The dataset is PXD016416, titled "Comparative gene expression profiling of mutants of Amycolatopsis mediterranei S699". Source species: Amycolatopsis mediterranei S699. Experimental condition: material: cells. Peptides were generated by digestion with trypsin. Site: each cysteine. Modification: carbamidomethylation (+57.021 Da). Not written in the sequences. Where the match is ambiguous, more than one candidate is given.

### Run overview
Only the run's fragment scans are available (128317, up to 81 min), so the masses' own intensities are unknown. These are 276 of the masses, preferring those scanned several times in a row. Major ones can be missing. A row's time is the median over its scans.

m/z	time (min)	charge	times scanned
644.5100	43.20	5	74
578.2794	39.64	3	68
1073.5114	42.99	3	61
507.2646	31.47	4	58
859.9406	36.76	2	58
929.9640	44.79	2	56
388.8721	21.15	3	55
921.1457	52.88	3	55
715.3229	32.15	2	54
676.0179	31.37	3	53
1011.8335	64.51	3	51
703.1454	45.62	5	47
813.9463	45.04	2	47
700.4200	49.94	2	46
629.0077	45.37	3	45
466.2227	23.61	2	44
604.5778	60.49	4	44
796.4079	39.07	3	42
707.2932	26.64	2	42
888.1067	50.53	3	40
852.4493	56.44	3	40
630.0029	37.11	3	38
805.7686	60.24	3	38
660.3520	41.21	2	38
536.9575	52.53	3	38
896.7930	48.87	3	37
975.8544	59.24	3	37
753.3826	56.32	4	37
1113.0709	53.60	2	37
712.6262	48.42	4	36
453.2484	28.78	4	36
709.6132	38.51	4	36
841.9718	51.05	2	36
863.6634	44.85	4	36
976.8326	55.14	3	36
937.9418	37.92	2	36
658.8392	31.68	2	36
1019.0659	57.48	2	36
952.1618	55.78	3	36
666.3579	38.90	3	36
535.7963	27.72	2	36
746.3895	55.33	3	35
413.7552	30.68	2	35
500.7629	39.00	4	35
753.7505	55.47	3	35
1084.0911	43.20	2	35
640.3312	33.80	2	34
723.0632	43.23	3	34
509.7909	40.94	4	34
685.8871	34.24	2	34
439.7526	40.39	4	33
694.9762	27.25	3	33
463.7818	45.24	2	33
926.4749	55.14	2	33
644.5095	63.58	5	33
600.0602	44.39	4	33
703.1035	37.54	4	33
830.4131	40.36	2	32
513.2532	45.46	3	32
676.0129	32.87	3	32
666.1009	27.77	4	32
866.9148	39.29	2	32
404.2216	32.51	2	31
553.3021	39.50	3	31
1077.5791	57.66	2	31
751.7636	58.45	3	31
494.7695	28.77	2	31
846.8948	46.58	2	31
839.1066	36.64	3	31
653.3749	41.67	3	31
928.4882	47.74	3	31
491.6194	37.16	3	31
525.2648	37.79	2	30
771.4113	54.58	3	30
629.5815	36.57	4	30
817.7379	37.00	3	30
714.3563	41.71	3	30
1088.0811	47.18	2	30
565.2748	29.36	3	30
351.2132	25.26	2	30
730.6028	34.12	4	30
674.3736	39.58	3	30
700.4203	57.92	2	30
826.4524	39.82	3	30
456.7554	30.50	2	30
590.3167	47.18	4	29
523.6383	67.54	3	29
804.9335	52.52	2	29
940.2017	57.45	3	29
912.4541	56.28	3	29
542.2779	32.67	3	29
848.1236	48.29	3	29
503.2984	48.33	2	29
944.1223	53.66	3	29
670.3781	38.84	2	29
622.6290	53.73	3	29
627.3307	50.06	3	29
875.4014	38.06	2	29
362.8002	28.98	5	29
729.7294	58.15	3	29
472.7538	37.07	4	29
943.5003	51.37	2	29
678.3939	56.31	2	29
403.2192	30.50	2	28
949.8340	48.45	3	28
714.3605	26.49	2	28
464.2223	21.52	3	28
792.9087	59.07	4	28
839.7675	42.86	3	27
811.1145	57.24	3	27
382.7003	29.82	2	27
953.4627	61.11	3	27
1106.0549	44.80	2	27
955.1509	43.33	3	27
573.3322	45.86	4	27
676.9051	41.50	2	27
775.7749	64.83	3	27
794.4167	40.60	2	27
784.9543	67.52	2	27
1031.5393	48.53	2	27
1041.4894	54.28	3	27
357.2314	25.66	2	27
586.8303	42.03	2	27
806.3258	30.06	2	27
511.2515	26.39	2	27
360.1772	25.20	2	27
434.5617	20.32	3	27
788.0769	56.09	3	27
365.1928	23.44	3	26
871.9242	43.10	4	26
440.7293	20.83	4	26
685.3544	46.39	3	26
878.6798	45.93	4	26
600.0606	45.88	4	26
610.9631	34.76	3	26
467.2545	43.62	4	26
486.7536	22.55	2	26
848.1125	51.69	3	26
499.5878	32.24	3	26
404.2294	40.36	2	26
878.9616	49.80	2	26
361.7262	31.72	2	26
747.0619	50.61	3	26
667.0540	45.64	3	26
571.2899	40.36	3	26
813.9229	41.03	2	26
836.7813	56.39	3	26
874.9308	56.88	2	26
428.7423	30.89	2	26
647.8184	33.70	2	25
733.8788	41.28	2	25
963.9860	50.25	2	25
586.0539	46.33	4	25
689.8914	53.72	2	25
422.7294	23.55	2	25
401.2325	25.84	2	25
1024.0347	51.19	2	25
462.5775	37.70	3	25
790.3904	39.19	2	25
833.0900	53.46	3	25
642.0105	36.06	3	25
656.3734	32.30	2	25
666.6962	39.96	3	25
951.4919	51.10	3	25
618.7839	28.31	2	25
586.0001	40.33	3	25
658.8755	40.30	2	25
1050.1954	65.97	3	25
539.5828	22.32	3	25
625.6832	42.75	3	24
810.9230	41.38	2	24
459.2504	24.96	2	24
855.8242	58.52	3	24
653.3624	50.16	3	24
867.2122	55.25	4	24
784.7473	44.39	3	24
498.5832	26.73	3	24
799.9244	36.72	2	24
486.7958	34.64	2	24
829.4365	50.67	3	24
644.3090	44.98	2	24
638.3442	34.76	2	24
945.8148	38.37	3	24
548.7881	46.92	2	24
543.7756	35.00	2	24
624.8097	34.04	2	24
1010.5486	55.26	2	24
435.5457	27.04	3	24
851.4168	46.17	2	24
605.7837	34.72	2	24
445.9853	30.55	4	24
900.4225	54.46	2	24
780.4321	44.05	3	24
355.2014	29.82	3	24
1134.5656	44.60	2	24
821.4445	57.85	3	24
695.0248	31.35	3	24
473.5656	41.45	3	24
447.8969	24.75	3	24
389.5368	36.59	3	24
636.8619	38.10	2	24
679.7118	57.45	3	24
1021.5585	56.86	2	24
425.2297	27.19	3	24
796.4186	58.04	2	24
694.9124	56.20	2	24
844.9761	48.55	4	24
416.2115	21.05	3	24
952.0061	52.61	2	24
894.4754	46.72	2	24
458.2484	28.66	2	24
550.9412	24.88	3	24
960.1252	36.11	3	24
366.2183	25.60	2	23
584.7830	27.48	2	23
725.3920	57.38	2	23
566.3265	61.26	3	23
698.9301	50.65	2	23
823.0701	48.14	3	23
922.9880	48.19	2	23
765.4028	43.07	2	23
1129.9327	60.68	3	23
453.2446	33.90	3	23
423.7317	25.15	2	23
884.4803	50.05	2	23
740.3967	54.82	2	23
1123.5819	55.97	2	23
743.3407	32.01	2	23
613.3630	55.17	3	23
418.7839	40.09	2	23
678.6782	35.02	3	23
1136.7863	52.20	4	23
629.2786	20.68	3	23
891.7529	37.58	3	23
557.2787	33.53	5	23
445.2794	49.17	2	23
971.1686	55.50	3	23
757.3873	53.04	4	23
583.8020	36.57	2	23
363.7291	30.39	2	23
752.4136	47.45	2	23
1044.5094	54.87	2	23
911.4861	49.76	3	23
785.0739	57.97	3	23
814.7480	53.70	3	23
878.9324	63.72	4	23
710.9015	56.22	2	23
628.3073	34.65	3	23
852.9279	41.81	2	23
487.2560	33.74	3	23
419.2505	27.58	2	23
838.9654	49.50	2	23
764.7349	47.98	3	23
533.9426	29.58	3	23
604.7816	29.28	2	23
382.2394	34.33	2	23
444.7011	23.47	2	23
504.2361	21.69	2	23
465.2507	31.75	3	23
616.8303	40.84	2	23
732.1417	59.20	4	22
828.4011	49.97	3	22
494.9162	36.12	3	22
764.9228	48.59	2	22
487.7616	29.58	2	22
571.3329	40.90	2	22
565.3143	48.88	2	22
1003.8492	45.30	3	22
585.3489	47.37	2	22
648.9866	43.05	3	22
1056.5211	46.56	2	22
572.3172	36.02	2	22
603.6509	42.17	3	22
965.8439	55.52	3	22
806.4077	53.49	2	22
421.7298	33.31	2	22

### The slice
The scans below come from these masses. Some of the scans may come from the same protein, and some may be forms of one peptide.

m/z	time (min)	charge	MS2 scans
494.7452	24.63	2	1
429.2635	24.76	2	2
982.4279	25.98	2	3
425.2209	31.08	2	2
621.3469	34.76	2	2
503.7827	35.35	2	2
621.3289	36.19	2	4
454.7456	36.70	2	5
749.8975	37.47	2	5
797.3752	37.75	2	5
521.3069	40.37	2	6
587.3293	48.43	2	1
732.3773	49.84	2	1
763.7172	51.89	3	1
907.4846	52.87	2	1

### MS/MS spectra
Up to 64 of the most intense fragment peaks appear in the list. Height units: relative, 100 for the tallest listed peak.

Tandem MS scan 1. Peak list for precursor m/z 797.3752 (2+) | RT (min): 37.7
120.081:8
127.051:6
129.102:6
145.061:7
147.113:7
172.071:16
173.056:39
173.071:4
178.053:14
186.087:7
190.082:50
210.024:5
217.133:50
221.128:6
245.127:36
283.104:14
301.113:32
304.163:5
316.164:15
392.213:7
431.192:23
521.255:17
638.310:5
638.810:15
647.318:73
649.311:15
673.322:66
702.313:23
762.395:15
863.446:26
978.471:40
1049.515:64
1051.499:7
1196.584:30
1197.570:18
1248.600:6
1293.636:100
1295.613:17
Ions assigned:
* 147.113 = y(1) +K
* 392.213 = y(4) +GST
* 521.255 = y(5) +E
* 649.311 = y(6) +Q
* 762.395 = y(7) +L
* 863.446 = y(8) +T
* 978.471 = y(9) +D
* 1049.515 = y(10) +A
* 1196.584 = y(11) +F
* 1293.636 = y(12) +P
* 647.318 = y(12)^2
* 173.056 = b(2) +DG
* 301.113 = b(3) +Q
* 129.102 = y(1)-18
* 638.310 = y(12)-18^2
* 638.810 = y(12)-17^2
* 283.104 = b(3)-18
* 145.061 = a(2)
* 186.087 = internal-GQ
* 217.133 = internal-PF-28
* 245.127 = internal-PF
* 316.164 = internal-PFA
* 431.192 = internal-PFAD
* 120.081 = imm(F)
Ranked matches:
* DGQPFADTLQEGSTK [99%]
Protein: Uncharacterized protein (RAM_45080, A0A9R0P6Z0)

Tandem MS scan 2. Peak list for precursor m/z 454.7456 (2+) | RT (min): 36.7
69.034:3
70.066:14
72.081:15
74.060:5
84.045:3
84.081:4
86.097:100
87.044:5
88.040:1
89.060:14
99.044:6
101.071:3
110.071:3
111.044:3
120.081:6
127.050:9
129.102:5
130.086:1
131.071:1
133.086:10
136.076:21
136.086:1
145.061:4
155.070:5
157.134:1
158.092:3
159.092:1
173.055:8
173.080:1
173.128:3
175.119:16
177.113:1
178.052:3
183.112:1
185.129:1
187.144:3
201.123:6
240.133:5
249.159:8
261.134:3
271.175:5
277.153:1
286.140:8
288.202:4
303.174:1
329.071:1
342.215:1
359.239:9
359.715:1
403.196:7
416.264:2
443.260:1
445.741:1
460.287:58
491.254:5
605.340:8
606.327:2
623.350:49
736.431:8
Ions assigned:
* 175.119 = y(1) +R
* 288.202 = y(2) +L
* 359.239 = y(3) +A
* 460.287 = y(4) +T
* 623.350 = y(5) +Y
* 736.431 = y(6) +L
* 173.055 = b(2) +GD
* 286.140 = b(3) +L
* 158.092 = y(1)-17
* 271.175 = y(2)-17
* 342.215 = y(3)-17
* 443.260 = y(4)-17
* 605.340 = y(5)-18
* 606.327 = y(5)-17
* 303.174 = y(5)-18^2
* 359.715 = y(6)-18^2
* 145.061 = a(2)
* 445.741 = precursor-18^2
* 157.134 = internal-AL-28
* 185.129 = internal-AL
* 249.159 = internal-LY-28
* 277.153 = internal-LY
* 74.060 = imm(T)
* 86.097 = imm(L/I)
* 88.040 = imm(D)
* 136.076 = imm(Y)
Ranked matches:
* GDLYTALR [99%]
Protein: Cyclopropane-fatty-acyl-phospholipid synthase (RAM_23005, A0A9R0NYM8)

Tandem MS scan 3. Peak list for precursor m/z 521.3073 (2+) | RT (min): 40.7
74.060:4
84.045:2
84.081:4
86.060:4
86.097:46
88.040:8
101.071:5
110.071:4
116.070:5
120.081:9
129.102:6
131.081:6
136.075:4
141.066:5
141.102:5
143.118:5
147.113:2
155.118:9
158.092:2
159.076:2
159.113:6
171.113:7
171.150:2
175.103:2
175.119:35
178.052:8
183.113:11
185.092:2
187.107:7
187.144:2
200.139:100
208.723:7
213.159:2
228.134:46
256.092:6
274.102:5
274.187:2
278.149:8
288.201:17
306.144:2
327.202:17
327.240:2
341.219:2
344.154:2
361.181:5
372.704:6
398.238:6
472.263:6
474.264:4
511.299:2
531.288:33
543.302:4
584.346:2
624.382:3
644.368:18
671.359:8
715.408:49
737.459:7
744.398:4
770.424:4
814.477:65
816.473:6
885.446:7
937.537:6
Ions assigned:
* 175.119 = y(1) +R
* 361.181 = y(3) +AD
* 474.264 = y(4) +I
* 531.288 = y(5) +G
* 644.368 = y(6) +L
* 715.408 = y(7) +A
* 814.477 = y(8) +V
* 228.134 = b(2) +NI
* 327.202 = b(3) +V
* 398.238 = b(4) +A
* 158.092 = y(1)-17
* 344.154 = y(3)-17
* 200.139 = a(2)
* 143.118 = internal-VA-28
* 171.113 = internal-VA
* 213.159 = internal-IV
* 341.219 = internal-VALG
* 86.097 = imm(L/I)
* 88.040 = imm(D)
Ranked matches:
* NIVALGIADR [99%]
Protein: Cyclopropane-fatty-acyl-phospholipid synthase (RAM_23005, A0A9R0NYM8)

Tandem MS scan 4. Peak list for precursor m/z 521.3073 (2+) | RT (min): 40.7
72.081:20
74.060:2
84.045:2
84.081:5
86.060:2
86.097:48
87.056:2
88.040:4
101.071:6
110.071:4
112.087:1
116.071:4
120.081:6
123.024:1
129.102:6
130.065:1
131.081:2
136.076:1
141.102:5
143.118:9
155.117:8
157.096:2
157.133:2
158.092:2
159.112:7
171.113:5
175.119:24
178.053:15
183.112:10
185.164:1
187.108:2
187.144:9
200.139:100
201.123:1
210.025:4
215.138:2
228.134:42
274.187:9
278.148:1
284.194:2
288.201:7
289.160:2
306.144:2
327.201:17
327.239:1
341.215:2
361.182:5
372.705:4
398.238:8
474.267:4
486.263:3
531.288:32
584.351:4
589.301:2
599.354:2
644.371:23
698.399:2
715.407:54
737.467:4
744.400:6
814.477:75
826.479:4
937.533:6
The same precursor as scan 3 and at about the same time. Shared peaks include that scan's b(4), y(1), y(3), y(4), y(5), y(6), y(7) and y(8).
Ions assigned:
* 175.119 = y(1) +R
* 361.182 = y(3) +AD
* 474.267 = y(4) +I
* 531.288 = y(5) +G
* 644.371 = y(6) +L
* 715.407 = y(7) +A
* 814.477 = y(8) +V
* 228.134 = b(2) +NI
* 327.201 = b(3) +V
* 398.238 = b(4) +A
* 158.092 = y(1)-17
* 87.056 = a(1)
* 200.139 = a(2)
* 143.118 = internal-VA-28
* 171.113 = internal-VA
* 284.194 = internal-IVA
* 341.215 = internal-VALG
* 72.081 = imm(V)
* 86.097 = imm(L/I)
* 88.040 = imm(D)
* 112.087 = imm(R-17)
Ranked matches:
* NIVALGIADR [99%]
Protein: Cyclopropane-fatty-acyl-phospholipid synthase (RAM_23005, A0A9R0NYM8)

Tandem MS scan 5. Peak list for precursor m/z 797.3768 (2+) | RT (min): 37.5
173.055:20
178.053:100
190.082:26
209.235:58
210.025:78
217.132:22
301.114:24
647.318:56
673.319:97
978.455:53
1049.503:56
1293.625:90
The same precursor as scan 1 and at about the same time. Shared peaks include scan 1's b(2), b(3), y(9), y(10), y(12) and y(12)^2.
Ions assigned:
* 978.455 = y(9)
* 1049.503 = y(10) +A
* 1293.625 = y(12) +PF
* 647.318 = y(12)^2
* 173.055 = b(2) +DG
* 301.114 = b(3) +Q
Ranked matches:
* DGQPFADTLQEGSTK [90%]
Protein: Uncharacterized protein (RAM_45080, A0A9R0P6Z0)

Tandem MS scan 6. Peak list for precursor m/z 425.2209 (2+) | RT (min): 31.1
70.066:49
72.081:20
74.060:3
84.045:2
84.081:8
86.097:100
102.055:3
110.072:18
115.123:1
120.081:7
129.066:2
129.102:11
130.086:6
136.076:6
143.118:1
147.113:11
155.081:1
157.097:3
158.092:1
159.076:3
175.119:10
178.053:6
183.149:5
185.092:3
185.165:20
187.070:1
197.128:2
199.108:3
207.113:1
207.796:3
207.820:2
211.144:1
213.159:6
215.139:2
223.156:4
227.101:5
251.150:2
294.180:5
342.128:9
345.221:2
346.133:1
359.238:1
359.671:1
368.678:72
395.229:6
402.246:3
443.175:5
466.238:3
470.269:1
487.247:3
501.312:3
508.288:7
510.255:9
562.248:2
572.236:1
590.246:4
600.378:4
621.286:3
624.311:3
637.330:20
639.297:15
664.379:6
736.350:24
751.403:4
Ions assigned:
* 147.113 = y(1) +K
* 294.180 = y(2) +F
* 395.229 = y(3) +T
* 510.255 = y(4) +D
* 639.297 = y(5) +E
* 736.350 = y(6) +P
* 368.678 = y(6)^2
* 211.144 = b(2) +LP
* 129.102 = y(1)-18
* 130.086 = y(1)-17
* 621.286 = y(5)-18
* 359.671 = y(6)-18^2
* 183.149 = a(2)
* 199.108 = internal-PE-28
* 227.101 = internal-PE
* 342.128 = internal-PED
* 443.175 = internal-PEDT
* 590.246 = internal-PEDTF
* 70.066 = imm(P)
* 74.060 = imm(T)
* 84.045 = imm(E-18)
* 84.081 = imm(K-17)
* 86.097 = imm(L/I)
* 102.055 = imm(E)
* 120.081 = imm(F)
Ranked matches:
* LPEDTFK [99%]
Protein: Uncharacterized protein (RAM_45080, A0A9R0P6Z0)

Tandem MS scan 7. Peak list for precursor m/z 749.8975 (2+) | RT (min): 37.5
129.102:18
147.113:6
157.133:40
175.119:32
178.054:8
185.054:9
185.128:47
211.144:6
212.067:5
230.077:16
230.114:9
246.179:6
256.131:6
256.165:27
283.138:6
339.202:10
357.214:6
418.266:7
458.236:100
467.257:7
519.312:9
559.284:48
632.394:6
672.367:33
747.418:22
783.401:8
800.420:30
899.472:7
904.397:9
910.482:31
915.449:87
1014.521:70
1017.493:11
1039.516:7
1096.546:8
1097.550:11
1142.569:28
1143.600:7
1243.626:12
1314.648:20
Ions assigned:
* 175.119 = y(1) +R
* 458.236 = y(4) +PAD
* 559.284 = y(5) +T
* 672.367 = y(6) +L
* 800.420 = y(7) +Q
* 915.449 = y(8) +D
* 1014.521 = y(9) +V
* 1142.569 = y(10) +Q
* 1243.626 = y(11) +T
* 1314.648 = y(12) +A
* 185.128 = b(2) +AL
* 256.165 = b(3) +A
* 357.214 = b(4) +T
* 783.401 = y(7)-17
* 339.202 = b(4)-18
* 467.257 = b(5)-18
* 157.133 = a(2)
* 230.114 = internal-TQ
Ranked matches:
* ALATQVDQLTPADR [99%]
Protein: Cyclopropane-fatty-acyl-phospholipid synthase (RAM_23005, A0A9R0NYM8)
Likely co-fragmented peptide: DNGDGEYDITATVK/2 at m/z 749.34, with y(1) 147.113, b(2) 230.077, y(2) 246.179, y(4) 418.266, y(5) 519.312, y(6) 632.394, y(7) 747.418, y(8) 910.482, y(10) 1096.546

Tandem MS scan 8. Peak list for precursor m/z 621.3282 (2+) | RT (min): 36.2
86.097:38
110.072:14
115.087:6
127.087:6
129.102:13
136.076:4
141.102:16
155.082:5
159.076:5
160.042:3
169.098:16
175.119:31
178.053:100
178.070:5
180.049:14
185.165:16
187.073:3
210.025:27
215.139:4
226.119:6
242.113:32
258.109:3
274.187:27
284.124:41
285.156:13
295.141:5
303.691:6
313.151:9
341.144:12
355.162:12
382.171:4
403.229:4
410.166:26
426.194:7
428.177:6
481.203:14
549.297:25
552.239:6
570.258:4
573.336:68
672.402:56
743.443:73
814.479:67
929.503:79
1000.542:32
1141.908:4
Ions assigned:
* 175.119 = y(1) +R
* 274.187 = y(2) +V
* 403.229 = y(3) +E
* 573.336 = y(5) +GI
* 672.402 = y(6) +V
* 743.443 = y(7) +A
* 814.479 = y(8) +A
* 929.503 = y(9) +D
* 1000.542 = y(10) +A
* 549.297 = y(11)^2 +P
* 242.113 = b(3) +SGP
* 313.151 = b(4) +A
* 428.177 = b(5) +D
* 570.258 = b(7) +AA
* 295.141 = b(4)-18
* 410.166 = b(5)-18
* 481.203 = b(6)-18
* 552.239 = b(7)-18
* 285.156 = a(4)
* 127.087 = internal-GP-28
* 141.102 = internal-PA-28
* 155.082 = internal-GP
* 159.076 = internal-AD-28
* 169.098 = internal-PA
* 187.073 = internal-AD
* 226.119 = internal-GPA
* 258.109 = internal-ADA
* 284.124 = internal-PAD
* 341.144 = internal-GPAD
* 355.162 = internal-PADA
* 86.097 = imm(L/I)
Ranked matches:
* SGPADAAVGIEVR [99%]
Protein: Cyclopropane-fatty-acyl-phospholipid synthase (RAM_23005, A0A9R0NYM8)

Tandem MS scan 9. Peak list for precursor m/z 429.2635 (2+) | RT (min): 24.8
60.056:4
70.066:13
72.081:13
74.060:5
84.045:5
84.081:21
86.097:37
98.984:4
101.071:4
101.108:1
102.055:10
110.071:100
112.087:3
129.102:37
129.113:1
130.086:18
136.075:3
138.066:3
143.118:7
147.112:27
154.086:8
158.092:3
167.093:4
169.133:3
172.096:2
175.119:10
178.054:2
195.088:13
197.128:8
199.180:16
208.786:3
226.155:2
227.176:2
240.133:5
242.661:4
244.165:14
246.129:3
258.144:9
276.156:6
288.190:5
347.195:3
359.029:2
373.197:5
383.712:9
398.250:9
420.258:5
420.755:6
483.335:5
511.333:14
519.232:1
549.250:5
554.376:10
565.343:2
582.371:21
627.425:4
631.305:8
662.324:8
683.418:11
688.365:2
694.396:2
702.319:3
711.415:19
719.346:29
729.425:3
Ions assigned:
* 147.112 = y(1) +K
* 276.156 = y(2) +E
* 347.195 = y(3) +A
* 398.250 = b(3) +RIQ
* 511.333 = b(4) +L
* 582.371 = b(5) +A
* 711.415 = b(6) +E
* 129.102 = y(1)-18
* 130.086 = y(1)-17
* 258.144 = y(2)-18
* 565.343 = b(5)-17
* 129.113 = a(1)
* 554.376 = a(5)
* 683.418 = a(6)
* 420.258 = precursor-18^2
* 420.755 = precursor-17^2
* 84.045 = imm(E-18)
* 84.081 = imm(K-17)
* 86.097 = imm(L/I)
* 101.071 = imm(Q)
* 101.108 = imm(K)
* 102.055 = imm(E)
* 112.087 = imm(R-17)
Ranked matches:
* RIQLAEK [95%]
Protein: Uncharacterized protein (RAM_45080, A0A9R0P6Z0)

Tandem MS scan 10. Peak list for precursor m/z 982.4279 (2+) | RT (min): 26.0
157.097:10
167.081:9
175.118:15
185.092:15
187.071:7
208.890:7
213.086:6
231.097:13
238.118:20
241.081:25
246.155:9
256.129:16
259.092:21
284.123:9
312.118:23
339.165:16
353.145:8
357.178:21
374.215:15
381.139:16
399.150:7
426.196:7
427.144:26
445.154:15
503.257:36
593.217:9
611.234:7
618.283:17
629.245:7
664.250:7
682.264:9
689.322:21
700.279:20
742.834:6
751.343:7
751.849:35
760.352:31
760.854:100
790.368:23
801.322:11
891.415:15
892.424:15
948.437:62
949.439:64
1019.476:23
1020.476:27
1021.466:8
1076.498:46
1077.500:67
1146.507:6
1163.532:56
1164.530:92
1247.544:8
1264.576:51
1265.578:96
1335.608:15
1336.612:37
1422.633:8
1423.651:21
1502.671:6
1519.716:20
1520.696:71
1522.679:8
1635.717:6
Ions assigned: none made
Ranked matches: unassigned

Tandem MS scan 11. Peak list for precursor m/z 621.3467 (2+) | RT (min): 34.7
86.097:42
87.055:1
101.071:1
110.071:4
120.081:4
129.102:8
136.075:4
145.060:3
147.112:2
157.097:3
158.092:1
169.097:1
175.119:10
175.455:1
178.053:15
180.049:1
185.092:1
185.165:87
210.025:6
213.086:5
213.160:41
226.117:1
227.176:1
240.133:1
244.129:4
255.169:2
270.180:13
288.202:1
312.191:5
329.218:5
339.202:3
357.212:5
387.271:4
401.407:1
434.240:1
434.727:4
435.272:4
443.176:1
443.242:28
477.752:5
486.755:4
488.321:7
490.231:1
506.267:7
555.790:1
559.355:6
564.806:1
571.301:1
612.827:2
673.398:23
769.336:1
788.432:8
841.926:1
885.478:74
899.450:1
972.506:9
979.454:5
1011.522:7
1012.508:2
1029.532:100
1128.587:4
Ions assigned:
* 175.119 = y(1) +R
* 288.202 = y(2) +L
* 387.271 = y(3) +V
* 488.321 = y(4) +T
* 559.355 = y(5) +A
* 673.398 = y(6) +N
* 788.432 = y(7) +D
* 885.478 = y(8) +P
* 443.242 = y(8)^2
* 972.506 = y(9) +S
* 486.755 = y(9)^2
* 1029.532 = y(10) +G
* 1128.587 = y(11) +V
* 564.806 = y(11)^2
* 213.160 = b(2) +LV
* 270.180 = b(3) +G
* 357.212 = b(4) +S
* 158.092 = y(1)-17
* 434.240 = y(8)-18^2
* 434.727 = y(8)-17^2
* 477.752 = y(9)-18^2
* 1011.522 = y(10)-18
* 1012.508 = y(10)-17
* 506.267 = y(10)-18^2
* 555.790 = y(11)-18^2
* 339.202 = b(4)-18
* 185.165 = a(2)
* 329.218 = a(4)
* 612.827 = precursor-17^2
* 129.102 = internal-VG-28
* 145.060 = internal-GS
* 157.097 = internal-VG
* 185.092 = internal-SP
* 213.086 = internal-PD
* 226.117 = internal-VGS-18
* 244.129 = internal-VGS
* 86.097 = imm(L/I)
* 87.055 = imm(N)
Ranked matches:
* LVGSPDNATVLR [99%]
Protein: GAF domain-containing protein (RAM_33565, A0A9R0P2W0)

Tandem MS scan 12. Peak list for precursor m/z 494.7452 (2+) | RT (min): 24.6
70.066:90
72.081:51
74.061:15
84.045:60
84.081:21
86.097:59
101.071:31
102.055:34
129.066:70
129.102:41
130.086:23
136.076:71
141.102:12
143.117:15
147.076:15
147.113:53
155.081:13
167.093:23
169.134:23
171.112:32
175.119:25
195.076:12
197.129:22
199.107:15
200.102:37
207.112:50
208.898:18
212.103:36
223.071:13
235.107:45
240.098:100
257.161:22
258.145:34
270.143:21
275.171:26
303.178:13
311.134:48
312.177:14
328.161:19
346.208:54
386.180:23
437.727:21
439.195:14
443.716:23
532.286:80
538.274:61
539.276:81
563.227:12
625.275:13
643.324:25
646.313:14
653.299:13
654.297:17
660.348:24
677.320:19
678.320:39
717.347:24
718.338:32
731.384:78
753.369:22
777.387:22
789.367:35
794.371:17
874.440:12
Ions assigned:
* 147.113 = y(1) +K
* 275.171 = y(2) +Q
* 346.208 = y(3) +A
* 532.286 = y(4) +W
* 660.348 = y(5) +Q
* 731.384 = y(6) +A
* 129.102 = y(1)-18
* 130.086 = y(1)-17
* 257.161 = y(2)-18
* 258.145 = y(2)-17
* 643.324 = y(5)-17
* 240.098 = b(2)-18
* 311.134 = b(3)-18
* 439.195 = b(4)-18
* 625.275 = b(5)-18
* 102.055 = a(1)
* 328.161 = internal-QAQ
* 386.180 = internal-AQW
* 84.045 = imm(E-18)
* 84.081 = imm(K-17)
* 101.071 = imm(Q)
Ranked matches:
* EQAQWAQK [99%]
Protein: Cyclopropane-fatty-acyl-phospholipid synthase (RAM_23005, A0A9R0NYM8)

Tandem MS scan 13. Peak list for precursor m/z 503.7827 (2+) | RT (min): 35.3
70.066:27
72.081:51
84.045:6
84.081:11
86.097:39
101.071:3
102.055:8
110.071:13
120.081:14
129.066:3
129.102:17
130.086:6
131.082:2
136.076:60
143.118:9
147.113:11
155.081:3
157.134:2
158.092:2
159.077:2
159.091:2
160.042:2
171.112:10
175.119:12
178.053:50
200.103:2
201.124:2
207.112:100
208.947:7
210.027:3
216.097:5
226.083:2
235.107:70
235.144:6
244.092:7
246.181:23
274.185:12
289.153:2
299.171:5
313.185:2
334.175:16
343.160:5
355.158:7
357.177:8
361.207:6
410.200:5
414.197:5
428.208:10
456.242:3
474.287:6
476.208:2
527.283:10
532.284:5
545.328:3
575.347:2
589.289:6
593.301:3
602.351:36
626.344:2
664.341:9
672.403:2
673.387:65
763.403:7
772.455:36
Ions assigned:
* 147.113 = y(1) +K
* 246.181 = y(2) +V
* 361.207 = y(3) +D
* 474.287 = y(4) +L
* 545.328 = y(5) +A
* 602.351 = y(6) +G
* 673.387 = y(7) +A
* 772.455 = y(8) +V
* 235.107 = b(2) +AY
* 334.175 = b(3) +V
* 129.102 = y(1)-18
* 130.086 = y(1)-17
* 207.112 = a(2)
* 101.071 = internal-AG-28
* 129.066 = internal-AG
* 143.118 = internal-VA-28
* 171.112 = internal-VA
* 200.103 = internal-AGA
* 299.171 = internal-VAGA
* 313.185 = internal-AGAL
* 357.177 = internal-GALD
* 72.081 = imm(V)
* 84.081 = imm(K-17)
* 86.097 = imm(L/I)
* 136.076 = imm(Y)
Ranked matches:
* AYVAGALDVK [99%]
Protein: Cyclopropane-fatty-acyl-phospholipid synthase (RAM_23005, A0A9R0NYM8)

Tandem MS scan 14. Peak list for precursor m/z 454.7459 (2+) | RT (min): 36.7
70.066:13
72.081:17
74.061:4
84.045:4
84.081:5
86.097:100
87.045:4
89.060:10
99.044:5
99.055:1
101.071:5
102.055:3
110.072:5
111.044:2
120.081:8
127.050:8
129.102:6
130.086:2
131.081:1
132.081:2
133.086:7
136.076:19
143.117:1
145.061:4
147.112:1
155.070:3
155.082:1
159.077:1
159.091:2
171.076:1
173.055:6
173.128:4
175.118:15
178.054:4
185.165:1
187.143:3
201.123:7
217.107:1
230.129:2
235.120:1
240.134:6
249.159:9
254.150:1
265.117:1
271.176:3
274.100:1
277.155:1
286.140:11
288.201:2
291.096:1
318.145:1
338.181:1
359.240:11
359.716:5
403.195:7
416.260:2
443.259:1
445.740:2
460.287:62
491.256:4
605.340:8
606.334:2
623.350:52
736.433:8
Same precursor as scan 2 and at about the same time. Recurring here: that scan's b(2), b(3), y(1), y(2), y(3), y(4), y(5) and y(6).
Ions assigned:
* 175.118 = y(1) +R
* 288.201 = y(2) +L
* 359.240 = y(3) +A
* 460.287 = y(4) +T
* 623.350 = y(5) +Y
* 736.433 = y(6) +L
* 173.055 = b(2) +GD
* 286.140 = b(3) +L
* 271.176 = y(2)-17
* 443.259 = y(4)-17
* 605.340 = y(5)-18
* 359.716 = y(6)-18^2
* 145.061 = a(2)
* 445.740 = precursor-18^2
* 249.159 = internal-LY-28
* 265.117 = internal-YT
* 277.155 = internal-LY
* 74.061 = imm(T)
* 86.097 = imm(L/I)
* 136.076 = imm(Y)
Ranked matches:
* GDLYTALR [99%]
Protein: Cyclopropane-fatty-acyl-phospholipid synthase (RAM_23005, A0A9R0NYM8)

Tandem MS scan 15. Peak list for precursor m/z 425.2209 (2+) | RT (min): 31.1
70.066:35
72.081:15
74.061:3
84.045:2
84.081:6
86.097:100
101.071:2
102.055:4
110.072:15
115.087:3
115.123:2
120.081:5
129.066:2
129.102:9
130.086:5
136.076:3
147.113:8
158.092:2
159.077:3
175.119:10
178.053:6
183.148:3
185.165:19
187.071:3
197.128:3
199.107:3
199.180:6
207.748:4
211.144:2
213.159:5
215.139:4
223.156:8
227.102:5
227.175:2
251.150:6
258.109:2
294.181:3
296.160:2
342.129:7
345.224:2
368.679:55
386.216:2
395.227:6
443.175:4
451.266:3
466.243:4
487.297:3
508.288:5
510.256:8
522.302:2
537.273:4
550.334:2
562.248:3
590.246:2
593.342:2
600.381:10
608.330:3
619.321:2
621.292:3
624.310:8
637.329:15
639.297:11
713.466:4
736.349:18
The same precursor as scan 6 and at about the same time. The peaks in common include scan 6's b(2), y(1), y(2), y(3), y(4), y(5), y(6) and y(6)^2.
Ions assigned:
* 147.113 = y(1) +K
* 294.181 = y(2) +F
* 395.227 = y(3) +T
* 510.256 = y(4) +D
* 639.297 = y(5) +E
* 736.349 = y(6) +P
* 368.679 = y(6)^2
* 211.144 = b(2) +LP
* 129.102 = y(1)-18
* 130.086 = y(1)-17
* 621.292 = y(5)-18
* 183.148 = a(2)
* 199.107 = internal-PE-28
* 227.102 = internal-PE
* 342.129 = internal-PED
* 443.175 = internal-PEDT
* 590.246 = internal-PEDTF
* 70.066 = imm(P)
* 74.061 = imm(T)
* 84.045 = imm(E-18)
* 84.081 = imm(K-17)
* 86.097 = imm(L/I)
* 102.055 = imm(E)
* 120.081 = imm(F)
Ranked matches:
* LPEDTFK [99%]
Protein: Uncharacterized protein (RAM_45080, A0A9R0P6Z0)

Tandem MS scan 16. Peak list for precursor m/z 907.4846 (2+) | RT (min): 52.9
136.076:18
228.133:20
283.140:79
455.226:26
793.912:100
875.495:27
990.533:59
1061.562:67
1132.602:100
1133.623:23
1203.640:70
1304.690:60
Ions assigned:
* 875.495 = y(7)
* 990.533 = y(8) +D
* 1061.562 = y(9) +A
* 1132.602 = y(10) +A
* 1203.640 = y(11) +A
* 1304.690 = y(12) +T
* 793.912 = y(15)^2 +PGQ
* 228.133 = b(2) +LN
* 283.140 = internal-PGQ
Ranked matches:
* LNPGQTAAADIQFVNVR [90%]
Protein: DUF4232 domain-containing protein (RAM_00930, A0A9R0U5M9)

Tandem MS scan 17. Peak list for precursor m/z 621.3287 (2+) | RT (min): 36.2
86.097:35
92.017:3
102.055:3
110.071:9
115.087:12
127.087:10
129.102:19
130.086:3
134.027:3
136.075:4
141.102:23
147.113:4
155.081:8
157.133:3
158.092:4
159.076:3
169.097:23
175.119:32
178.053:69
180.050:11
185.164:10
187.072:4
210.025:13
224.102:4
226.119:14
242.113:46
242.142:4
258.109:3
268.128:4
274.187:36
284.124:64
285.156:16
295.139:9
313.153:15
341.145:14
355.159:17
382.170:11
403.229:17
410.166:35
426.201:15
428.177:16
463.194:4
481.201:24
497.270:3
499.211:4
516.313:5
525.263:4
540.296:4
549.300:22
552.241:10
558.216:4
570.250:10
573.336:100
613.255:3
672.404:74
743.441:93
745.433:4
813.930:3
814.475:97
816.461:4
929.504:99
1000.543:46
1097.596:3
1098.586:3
Same precursor as scan 8 and at about the same time. Recurring here: that scan's y(3), y(5), y(6), y(7), y(8), y(9), y(10) and y(11)^2.
Ions assigned:
* 175.119 = y(1) +R
* 274.187 = y(2) +V
* 403.229 = y(3) +E
* 516.313 = y(4) +I
* 573.336 = y(5) +G
* 672.404 = y(6) +V
* 743.441 = y(7) +A
* 814.475 = y(8) +A
* 929.504 = y(9) +D
* 1000.543 = y(10) +A
* 1097.596 = y(11) +P
* 549.300 = y(11)^2
* 242.113 = b(3) +SGP
* 313.153 = b(4) +A
* 428.177 = b(5) +D
* 499.211 = b(6) +A
* 570.250 = b(7) +A
* 158.092 = y(1)-17
* 540.296 = y(11)-18^2
* 224.102 = b(3)-18
* 295.139 = b(4)-18
* 410.166 = b(5)-18
* 481.201 = b(6)-18
* 552.241 = b(7)-18
* 285.156 = a(4)
* 127.087 = internal-GP-28
* 141.102 = internal-PA-28
* 155.081 = internal-GP
* 159.076 = internal-AD-28
* 169.097 = internal-PA
* 187.072 = internal-AD
* 226.119 = internal-GPA
* 258.109 = internal-ADA
* 284.124 = internal-PAD
* 341.145 = internal-GPAD
* 355.159 = internal-PADA
* 426.201 = internal-PADAA
* 525.263 = internal-PADAAV
* 86.097 = imm(L/I)
* 102.055 = imm(E)
Ranked matches:
* SGPADAAVGIEVR [99%]
Protein: Cyclopropane-fatty-acyl-phospholipid synthase (RAM_23005, A0A9R0NYM8)

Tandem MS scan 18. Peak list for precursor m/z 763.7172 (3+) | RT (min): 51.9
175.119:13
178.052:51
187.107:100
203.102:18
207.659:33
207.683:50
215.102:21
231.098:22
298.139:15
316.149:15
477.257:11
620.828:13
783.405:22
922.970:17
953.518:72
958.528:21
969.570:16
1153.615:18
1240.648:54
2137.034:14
Ions assigned:
* 175.119 = y(1) +R
* 783.405 = y(7)
* 953.518 = y(9) +GL
* 477.257 = y(9)^2
* 1153.615 = y(11) +SI
* 1240.648 = y(12) +S
* 620.828 = y(12)^2
* 922.970 = y(18)^2
* 215.102 = b(2) +DV
* 316.149 = b(3) +T
* 298.139 = b(3)-18
* 187.107 = a(2)
* 203.102 = internal-TE-28
* 231.098 = internal-TE
Ranked matches:
* DVTETGFDAISSIGLTEHIGAR [90%]
Protein: Cyclopropane-fatty-acyl-phospholipid synthase (RAM_23005, A0A9R0NYM8)

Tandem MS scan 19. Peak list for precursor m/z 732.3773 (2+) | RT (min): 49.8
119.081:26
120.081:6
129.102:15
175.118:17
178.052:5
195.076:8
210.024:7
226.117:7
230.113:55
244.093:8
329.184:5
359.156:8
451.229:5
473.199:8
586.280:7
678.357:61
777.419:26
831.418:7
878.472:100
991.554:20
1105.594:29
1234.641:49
Ions assigned:
* 175.118 = y(1) +R
* 451.229 = y(3) +FE
* 678.357 = y(6) +GAV
* 777.419 = y(7) +V
* 878.472 = y(8) +T
* 991.554 = y(9) +I
* 1105.594 = y(10) +N
* 1234.641 = y(11) +E
* 230.113 = b(2) +TQ
* 359.156 = b(3) +E
* 473.199 = b(4) +N
* 586.280 = b(5) +I
* 244.093 = internal-EN
* 120.081 = imm(F)
Ranked matches:
* TQENITVGAVFER [99%]
Protein: Cyclopropane-fatty-acyl-phospholipid synthase (RAM_23005, A0A9R0NYM8)

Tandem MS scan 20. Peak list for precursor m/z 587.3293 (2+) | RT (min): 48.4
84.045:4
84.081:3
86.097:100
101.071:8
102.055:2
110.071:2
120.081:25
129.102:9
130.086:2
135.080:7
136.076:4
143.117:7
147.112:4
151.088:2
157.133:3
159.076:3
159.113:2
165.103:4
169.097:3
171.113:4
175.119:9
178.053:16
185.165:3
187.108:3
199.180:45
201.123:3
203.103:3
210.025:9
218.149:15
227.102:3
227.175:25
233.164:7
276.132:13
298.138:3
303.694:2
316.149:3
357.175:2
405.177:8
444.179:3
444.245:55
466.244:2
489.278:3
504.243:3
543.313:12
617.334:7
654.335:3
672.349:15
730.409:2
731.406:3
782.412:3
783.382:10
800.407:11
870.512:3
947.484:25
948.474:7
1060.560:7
Ions assigned:
* 147.112 = y(1) +K
* 218.149 = y(2) +A
* 444.245 = y(4) +PE
* 543.313 = y(5) +V
* 672.349 = y(6) +E
* 800.407 = y(7) +Q
* 947.484 = y(8) +F
* 1060.560 = y(9) +L
* 227.175 = b(2) +IL
* 730.409 = b(6)
* 129.102 = y(1)-18
* 130.086 = y(1)-17
* 201.123 = y(2)-17
* 782.412 = y(7)-18
* 783.382 = y(7)-17
* 199.180 = a(2)
* 227.102 = internal-PE
* 276.132 = internal-FQ
* 298.138 = internal-PEA
* 357.175 = internal-QEV
* 405.177 = internal-FQE
* 504.243 = internal-FQEV
* 84.045 = imm(E-18)
* 84.081 = imm(K-17)
* 86.097 = imm(L/I)
* 101.071 = imm(Q)
* 102.055 = imm(E)
* 120.081 = imm(F)
Ranked matches:
* ILFQEVPEAK [99%]
Protein: Cytoplasmic protein (RAM_40355, A0A9R0P575)

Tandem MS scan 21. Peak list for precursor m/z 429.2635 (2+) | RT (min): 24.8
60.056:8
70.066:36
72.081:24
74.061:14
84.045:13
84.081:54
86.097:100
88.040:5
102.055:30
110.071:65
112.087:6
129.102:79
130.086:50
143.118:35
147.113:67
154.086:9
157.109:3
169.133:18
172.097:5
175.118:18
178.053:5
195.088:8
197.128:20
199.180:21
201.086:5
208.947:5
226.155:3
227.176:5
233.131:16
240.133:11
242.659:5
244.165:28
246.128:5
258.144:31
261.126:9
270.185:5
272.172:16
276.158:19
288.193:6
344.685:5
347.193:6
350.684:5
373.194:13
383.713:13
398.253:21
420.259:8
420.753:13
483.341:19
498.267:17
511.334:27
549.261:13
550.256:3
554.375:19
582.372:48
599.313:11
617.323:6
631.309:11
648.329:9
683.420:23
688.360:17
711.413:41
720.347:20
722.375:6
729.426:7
Same precursor as scan 9 and at about the same time. The peaks in common include scan 9's b(3), b(4), b(5), b(6), y(1), y(2) and y(3).
Ions assigned:
* 147.113 = y(1) +K
* 276.158 = y(2) +E
* 347.193 = y(3) +A
* 398.253 = b(3) +RIQ
* 511.334 = b(4) +L
* 582.372 = b(5) +A
* 711.413 = b(6) +E
* 129.102 = y(1)-18
* 130.086 = y(1)-17
* 258.144 = y(2)-18
* 483.341 = a(4)
* 554.375 = a(5)
* 683.420 = a(6)
* 420.259 = precursor-18^2
* 420.753 = precursor-17^2
* 84.045 = imm(E-18)
* 84.081 = imm(K-17)
* 86.097 = imm(L/I)
* 102.055 = imm(E)
* 112.087 = imm(R-17)
Ranked matches:
* RIQLAEK [95%]
Protein: Uncharacterized protein (RAM_45080, A0A9R0P6Z0)

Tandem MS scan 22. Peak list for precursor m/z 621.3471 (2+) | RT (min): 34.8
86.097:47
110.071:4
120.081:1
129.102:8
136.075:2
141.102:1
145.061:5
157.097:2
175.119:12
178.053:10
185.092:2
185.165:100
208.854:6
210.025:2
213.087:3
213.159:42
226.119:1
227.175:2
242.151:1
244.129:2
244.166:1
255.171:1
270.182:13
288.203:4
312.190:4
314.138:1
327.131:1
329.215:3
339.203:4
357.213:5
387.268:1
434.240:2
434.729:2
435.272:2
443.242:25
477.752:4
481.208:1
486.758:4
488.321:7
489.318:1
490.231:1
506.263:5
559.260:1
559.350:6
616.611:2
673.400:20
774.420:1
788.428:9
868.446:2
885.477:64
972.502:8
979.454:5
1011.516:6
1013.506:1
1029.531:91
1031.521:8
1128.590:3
The same precursor as scan 11 and at about the same time. Shared peaks include scan 11's y(6), y(7), y(8), y(8)^2, y(9), y(9)^2, y(10) and y(11).
Ions assigned:
* 175.119 = y(1) +R
* 288.203 = y(2) +L
* 387.268 = y(3) +V
* 488.321 = y(4) +T
* 559.350 = y(5) +A
* 673.400 = y(6) +N
* 788.428 = y(7) +D
* 885.477 = y(8) +P
* 443.242 = y(8)^2
* 972.502 = y(9) +S
* 486.758 = y(9)^2
* 1029.531 = y(10) +G
* 1128.590 = y(11) +V
* 213.159 = b(2) +LV
* 270.182 = b(3) +G
* 357.213 = b(4) +S
* 868.446 = y(8)-17
* 434.240 = y(8)-18^2
* 434.729 = y(8)-17^2
* 477.752 = y(9)-18^2
* 1011.516 = y(10)-18
* 506.263 = y(10)-18^2
* 339.203 = b(4)-18
* 185.165 = a(2)
* 329.215 = a(4)
* 129.102 = internal-VG-28
* 145.061 = internal-GS
* 157.097 = internal-VG
* 185.092 = internal-SP
* 213.087 = internal-PD
* 226.119 = internal-VGS-18
* 244.129 = internal-VGS
* 327.131 = internal-PDN
* 86.097 = imm(L/I)
Ranked matches:
* LVGSPDNATVLR [99%]
Protein: GAF domain-containing protein (RAM_33565, A0A9R0P2W0)

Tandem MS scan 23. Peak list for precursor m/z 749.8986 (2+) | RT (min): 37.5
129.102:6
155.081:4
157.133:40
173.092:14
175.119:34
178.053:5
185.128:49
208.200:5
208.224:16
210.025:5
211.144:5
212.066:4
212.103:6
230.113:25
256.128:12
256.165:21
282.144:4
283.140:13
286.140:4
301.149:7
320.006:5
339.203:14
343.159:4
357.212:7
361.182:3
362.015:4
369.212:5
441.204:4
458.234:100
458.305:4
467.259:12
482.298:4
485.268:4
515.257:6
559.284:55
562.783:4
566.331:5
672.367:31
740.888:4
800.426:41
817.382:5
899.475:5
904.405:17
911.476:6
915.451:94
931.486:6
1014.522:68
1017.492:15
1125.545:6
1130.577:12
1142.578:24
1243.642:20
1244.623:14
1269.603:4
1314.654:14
The same precursor as scan 7 and at about the same time. The peaks in common include that scan's y(4), y(5), y(6), y(7), y(8), y(9), y(10) and y(12).
Ions assigned:
* 175.119 = y(1) +R
* 361.182 = y(3) +AD
* 458.234 = y(4) +P
* 559.284 = y(5) +T
* 672.367 = y(6) +L
* 800.426 = y(7) +Q
* 915.451 = y(8) +D
* 1014.522 = y(9) +V
* 1142.578 = y(10) +Q
* 1314.654 = y(12) +AT
* 185.128 = b(2) +AL
* 256.165 = b(3) +A
* 357.212 = b(4) +T
* 485.268 = b(5) +Q
* 441.204 = y(4)-17
* 1125.545 = y(10)-17
* 562.783 = y(10)-18^2
* 339.203 = b(4)-18
* 467.259 = b(5)-18
* 566.331 = b(6)-18
* 157.133 = a(2)
* 740.888 = precursor-18^2
* 155.081 = internal-AT-18
* 173.092 = internal-AT
* 212.103 = internal-TQ-18
* 230.113 = internal-TQ
* 283.140 = internal-ATQ-18
* 301.149 = internal-ATQ
* 343.159 = internal-QVD
Ranked matches:
* ALATQVDQLTPADR [99%]
Protein: Cyclopropane-fatty-acyl-phospholipid synthase (RAM_23005, A0A9R0NYM8)

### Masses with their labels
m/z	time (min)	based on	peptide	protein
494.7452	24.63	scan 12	EQAQWAQK	Cyclopropane-fatty-acyl-phospholipid synthase (A0A9R0NYM8)
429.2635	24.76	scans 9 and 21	RIQLAEK	Uncharacterized protein (A0A9R0P6Z0)
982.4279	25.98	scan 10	unassigned	-
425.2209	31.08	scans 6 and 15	LPEDTFK	Uncharacterized protein (A0A9R0P6Z0)
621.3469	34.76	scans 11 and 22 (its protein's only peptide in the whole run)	LVGSPDNATVLR	GAF domain-containing protein (A0A9R0P2W0) (rests on one peptide)
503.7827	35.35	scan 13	AYVAGALDVK	Cyclopropane-fatty-acyl-phospholipid synthase (A0A9R0NYM8)
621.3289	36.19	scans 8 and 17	SGPADAAVGIEVR	Cyclopropane-fatty-acyl-phospholipid synthase (A0A9R0NYM8)
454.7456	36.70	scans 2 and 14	GDLYTALR	Cyclopropane-fatty-acyl-phospholipid synthase (A0A9R0NYM8)
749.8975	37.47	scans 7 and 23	ALATQVDQLTPADR	Cyclopropane-fatty-acyl-phospholipid synthase (A0A9R0NYM8)
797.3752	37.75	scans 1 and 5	DGQPFADTLQEGSTK	Uncharacterized protein (A0A9R0P6Z0)
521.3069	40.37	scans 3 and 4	NIVALGIADR	Cyclopropane-fatty-acyl-phospholipid synthase (A0A9R0NYM8)
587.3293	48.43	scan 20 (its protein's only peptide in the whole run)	ILFQEVPEAK	Cytoplasmic protein (A0A9R0P575) (rests on one peptide)
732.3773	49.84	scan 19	TQENITVGAVFER	Cyclopropane-fatty-acyl-phospholipid synthase (A0A9R0NYM8)
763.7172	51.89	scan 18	DVTETGFDAISSIGLTEHIGAR	Cyclopropane-fatty-acyl-phospholipid synthase (A0A9R0NYM8)
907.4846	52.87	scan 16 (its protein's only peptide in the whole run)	LNPGQTAAADIQFVNVR	DUF4232 domain-containing protein (A0A9R0U5M9) (rests on one peptide)

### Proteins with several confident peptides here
- Scans 1, 5, 6, 9, 15 and 21: 3 peptides of Uncharacterized protein (RAM_45080, A0A9R0P6Z0). These scans cover residues 60-66, 104-118 and 125-131 of its 136 residues.
- Scans 2, 3, 4, 7, 8, 12, 13, 14, 17, 18, 19 and 23: 8 peptides of Cyclopropane-fatty-acyl-phospholipid synthase (RAM_23005, A0A9R0NYM8). These scans cover residues 12-24, 42-54, 74-105, 235-252 and 262-283 of its 431 residues.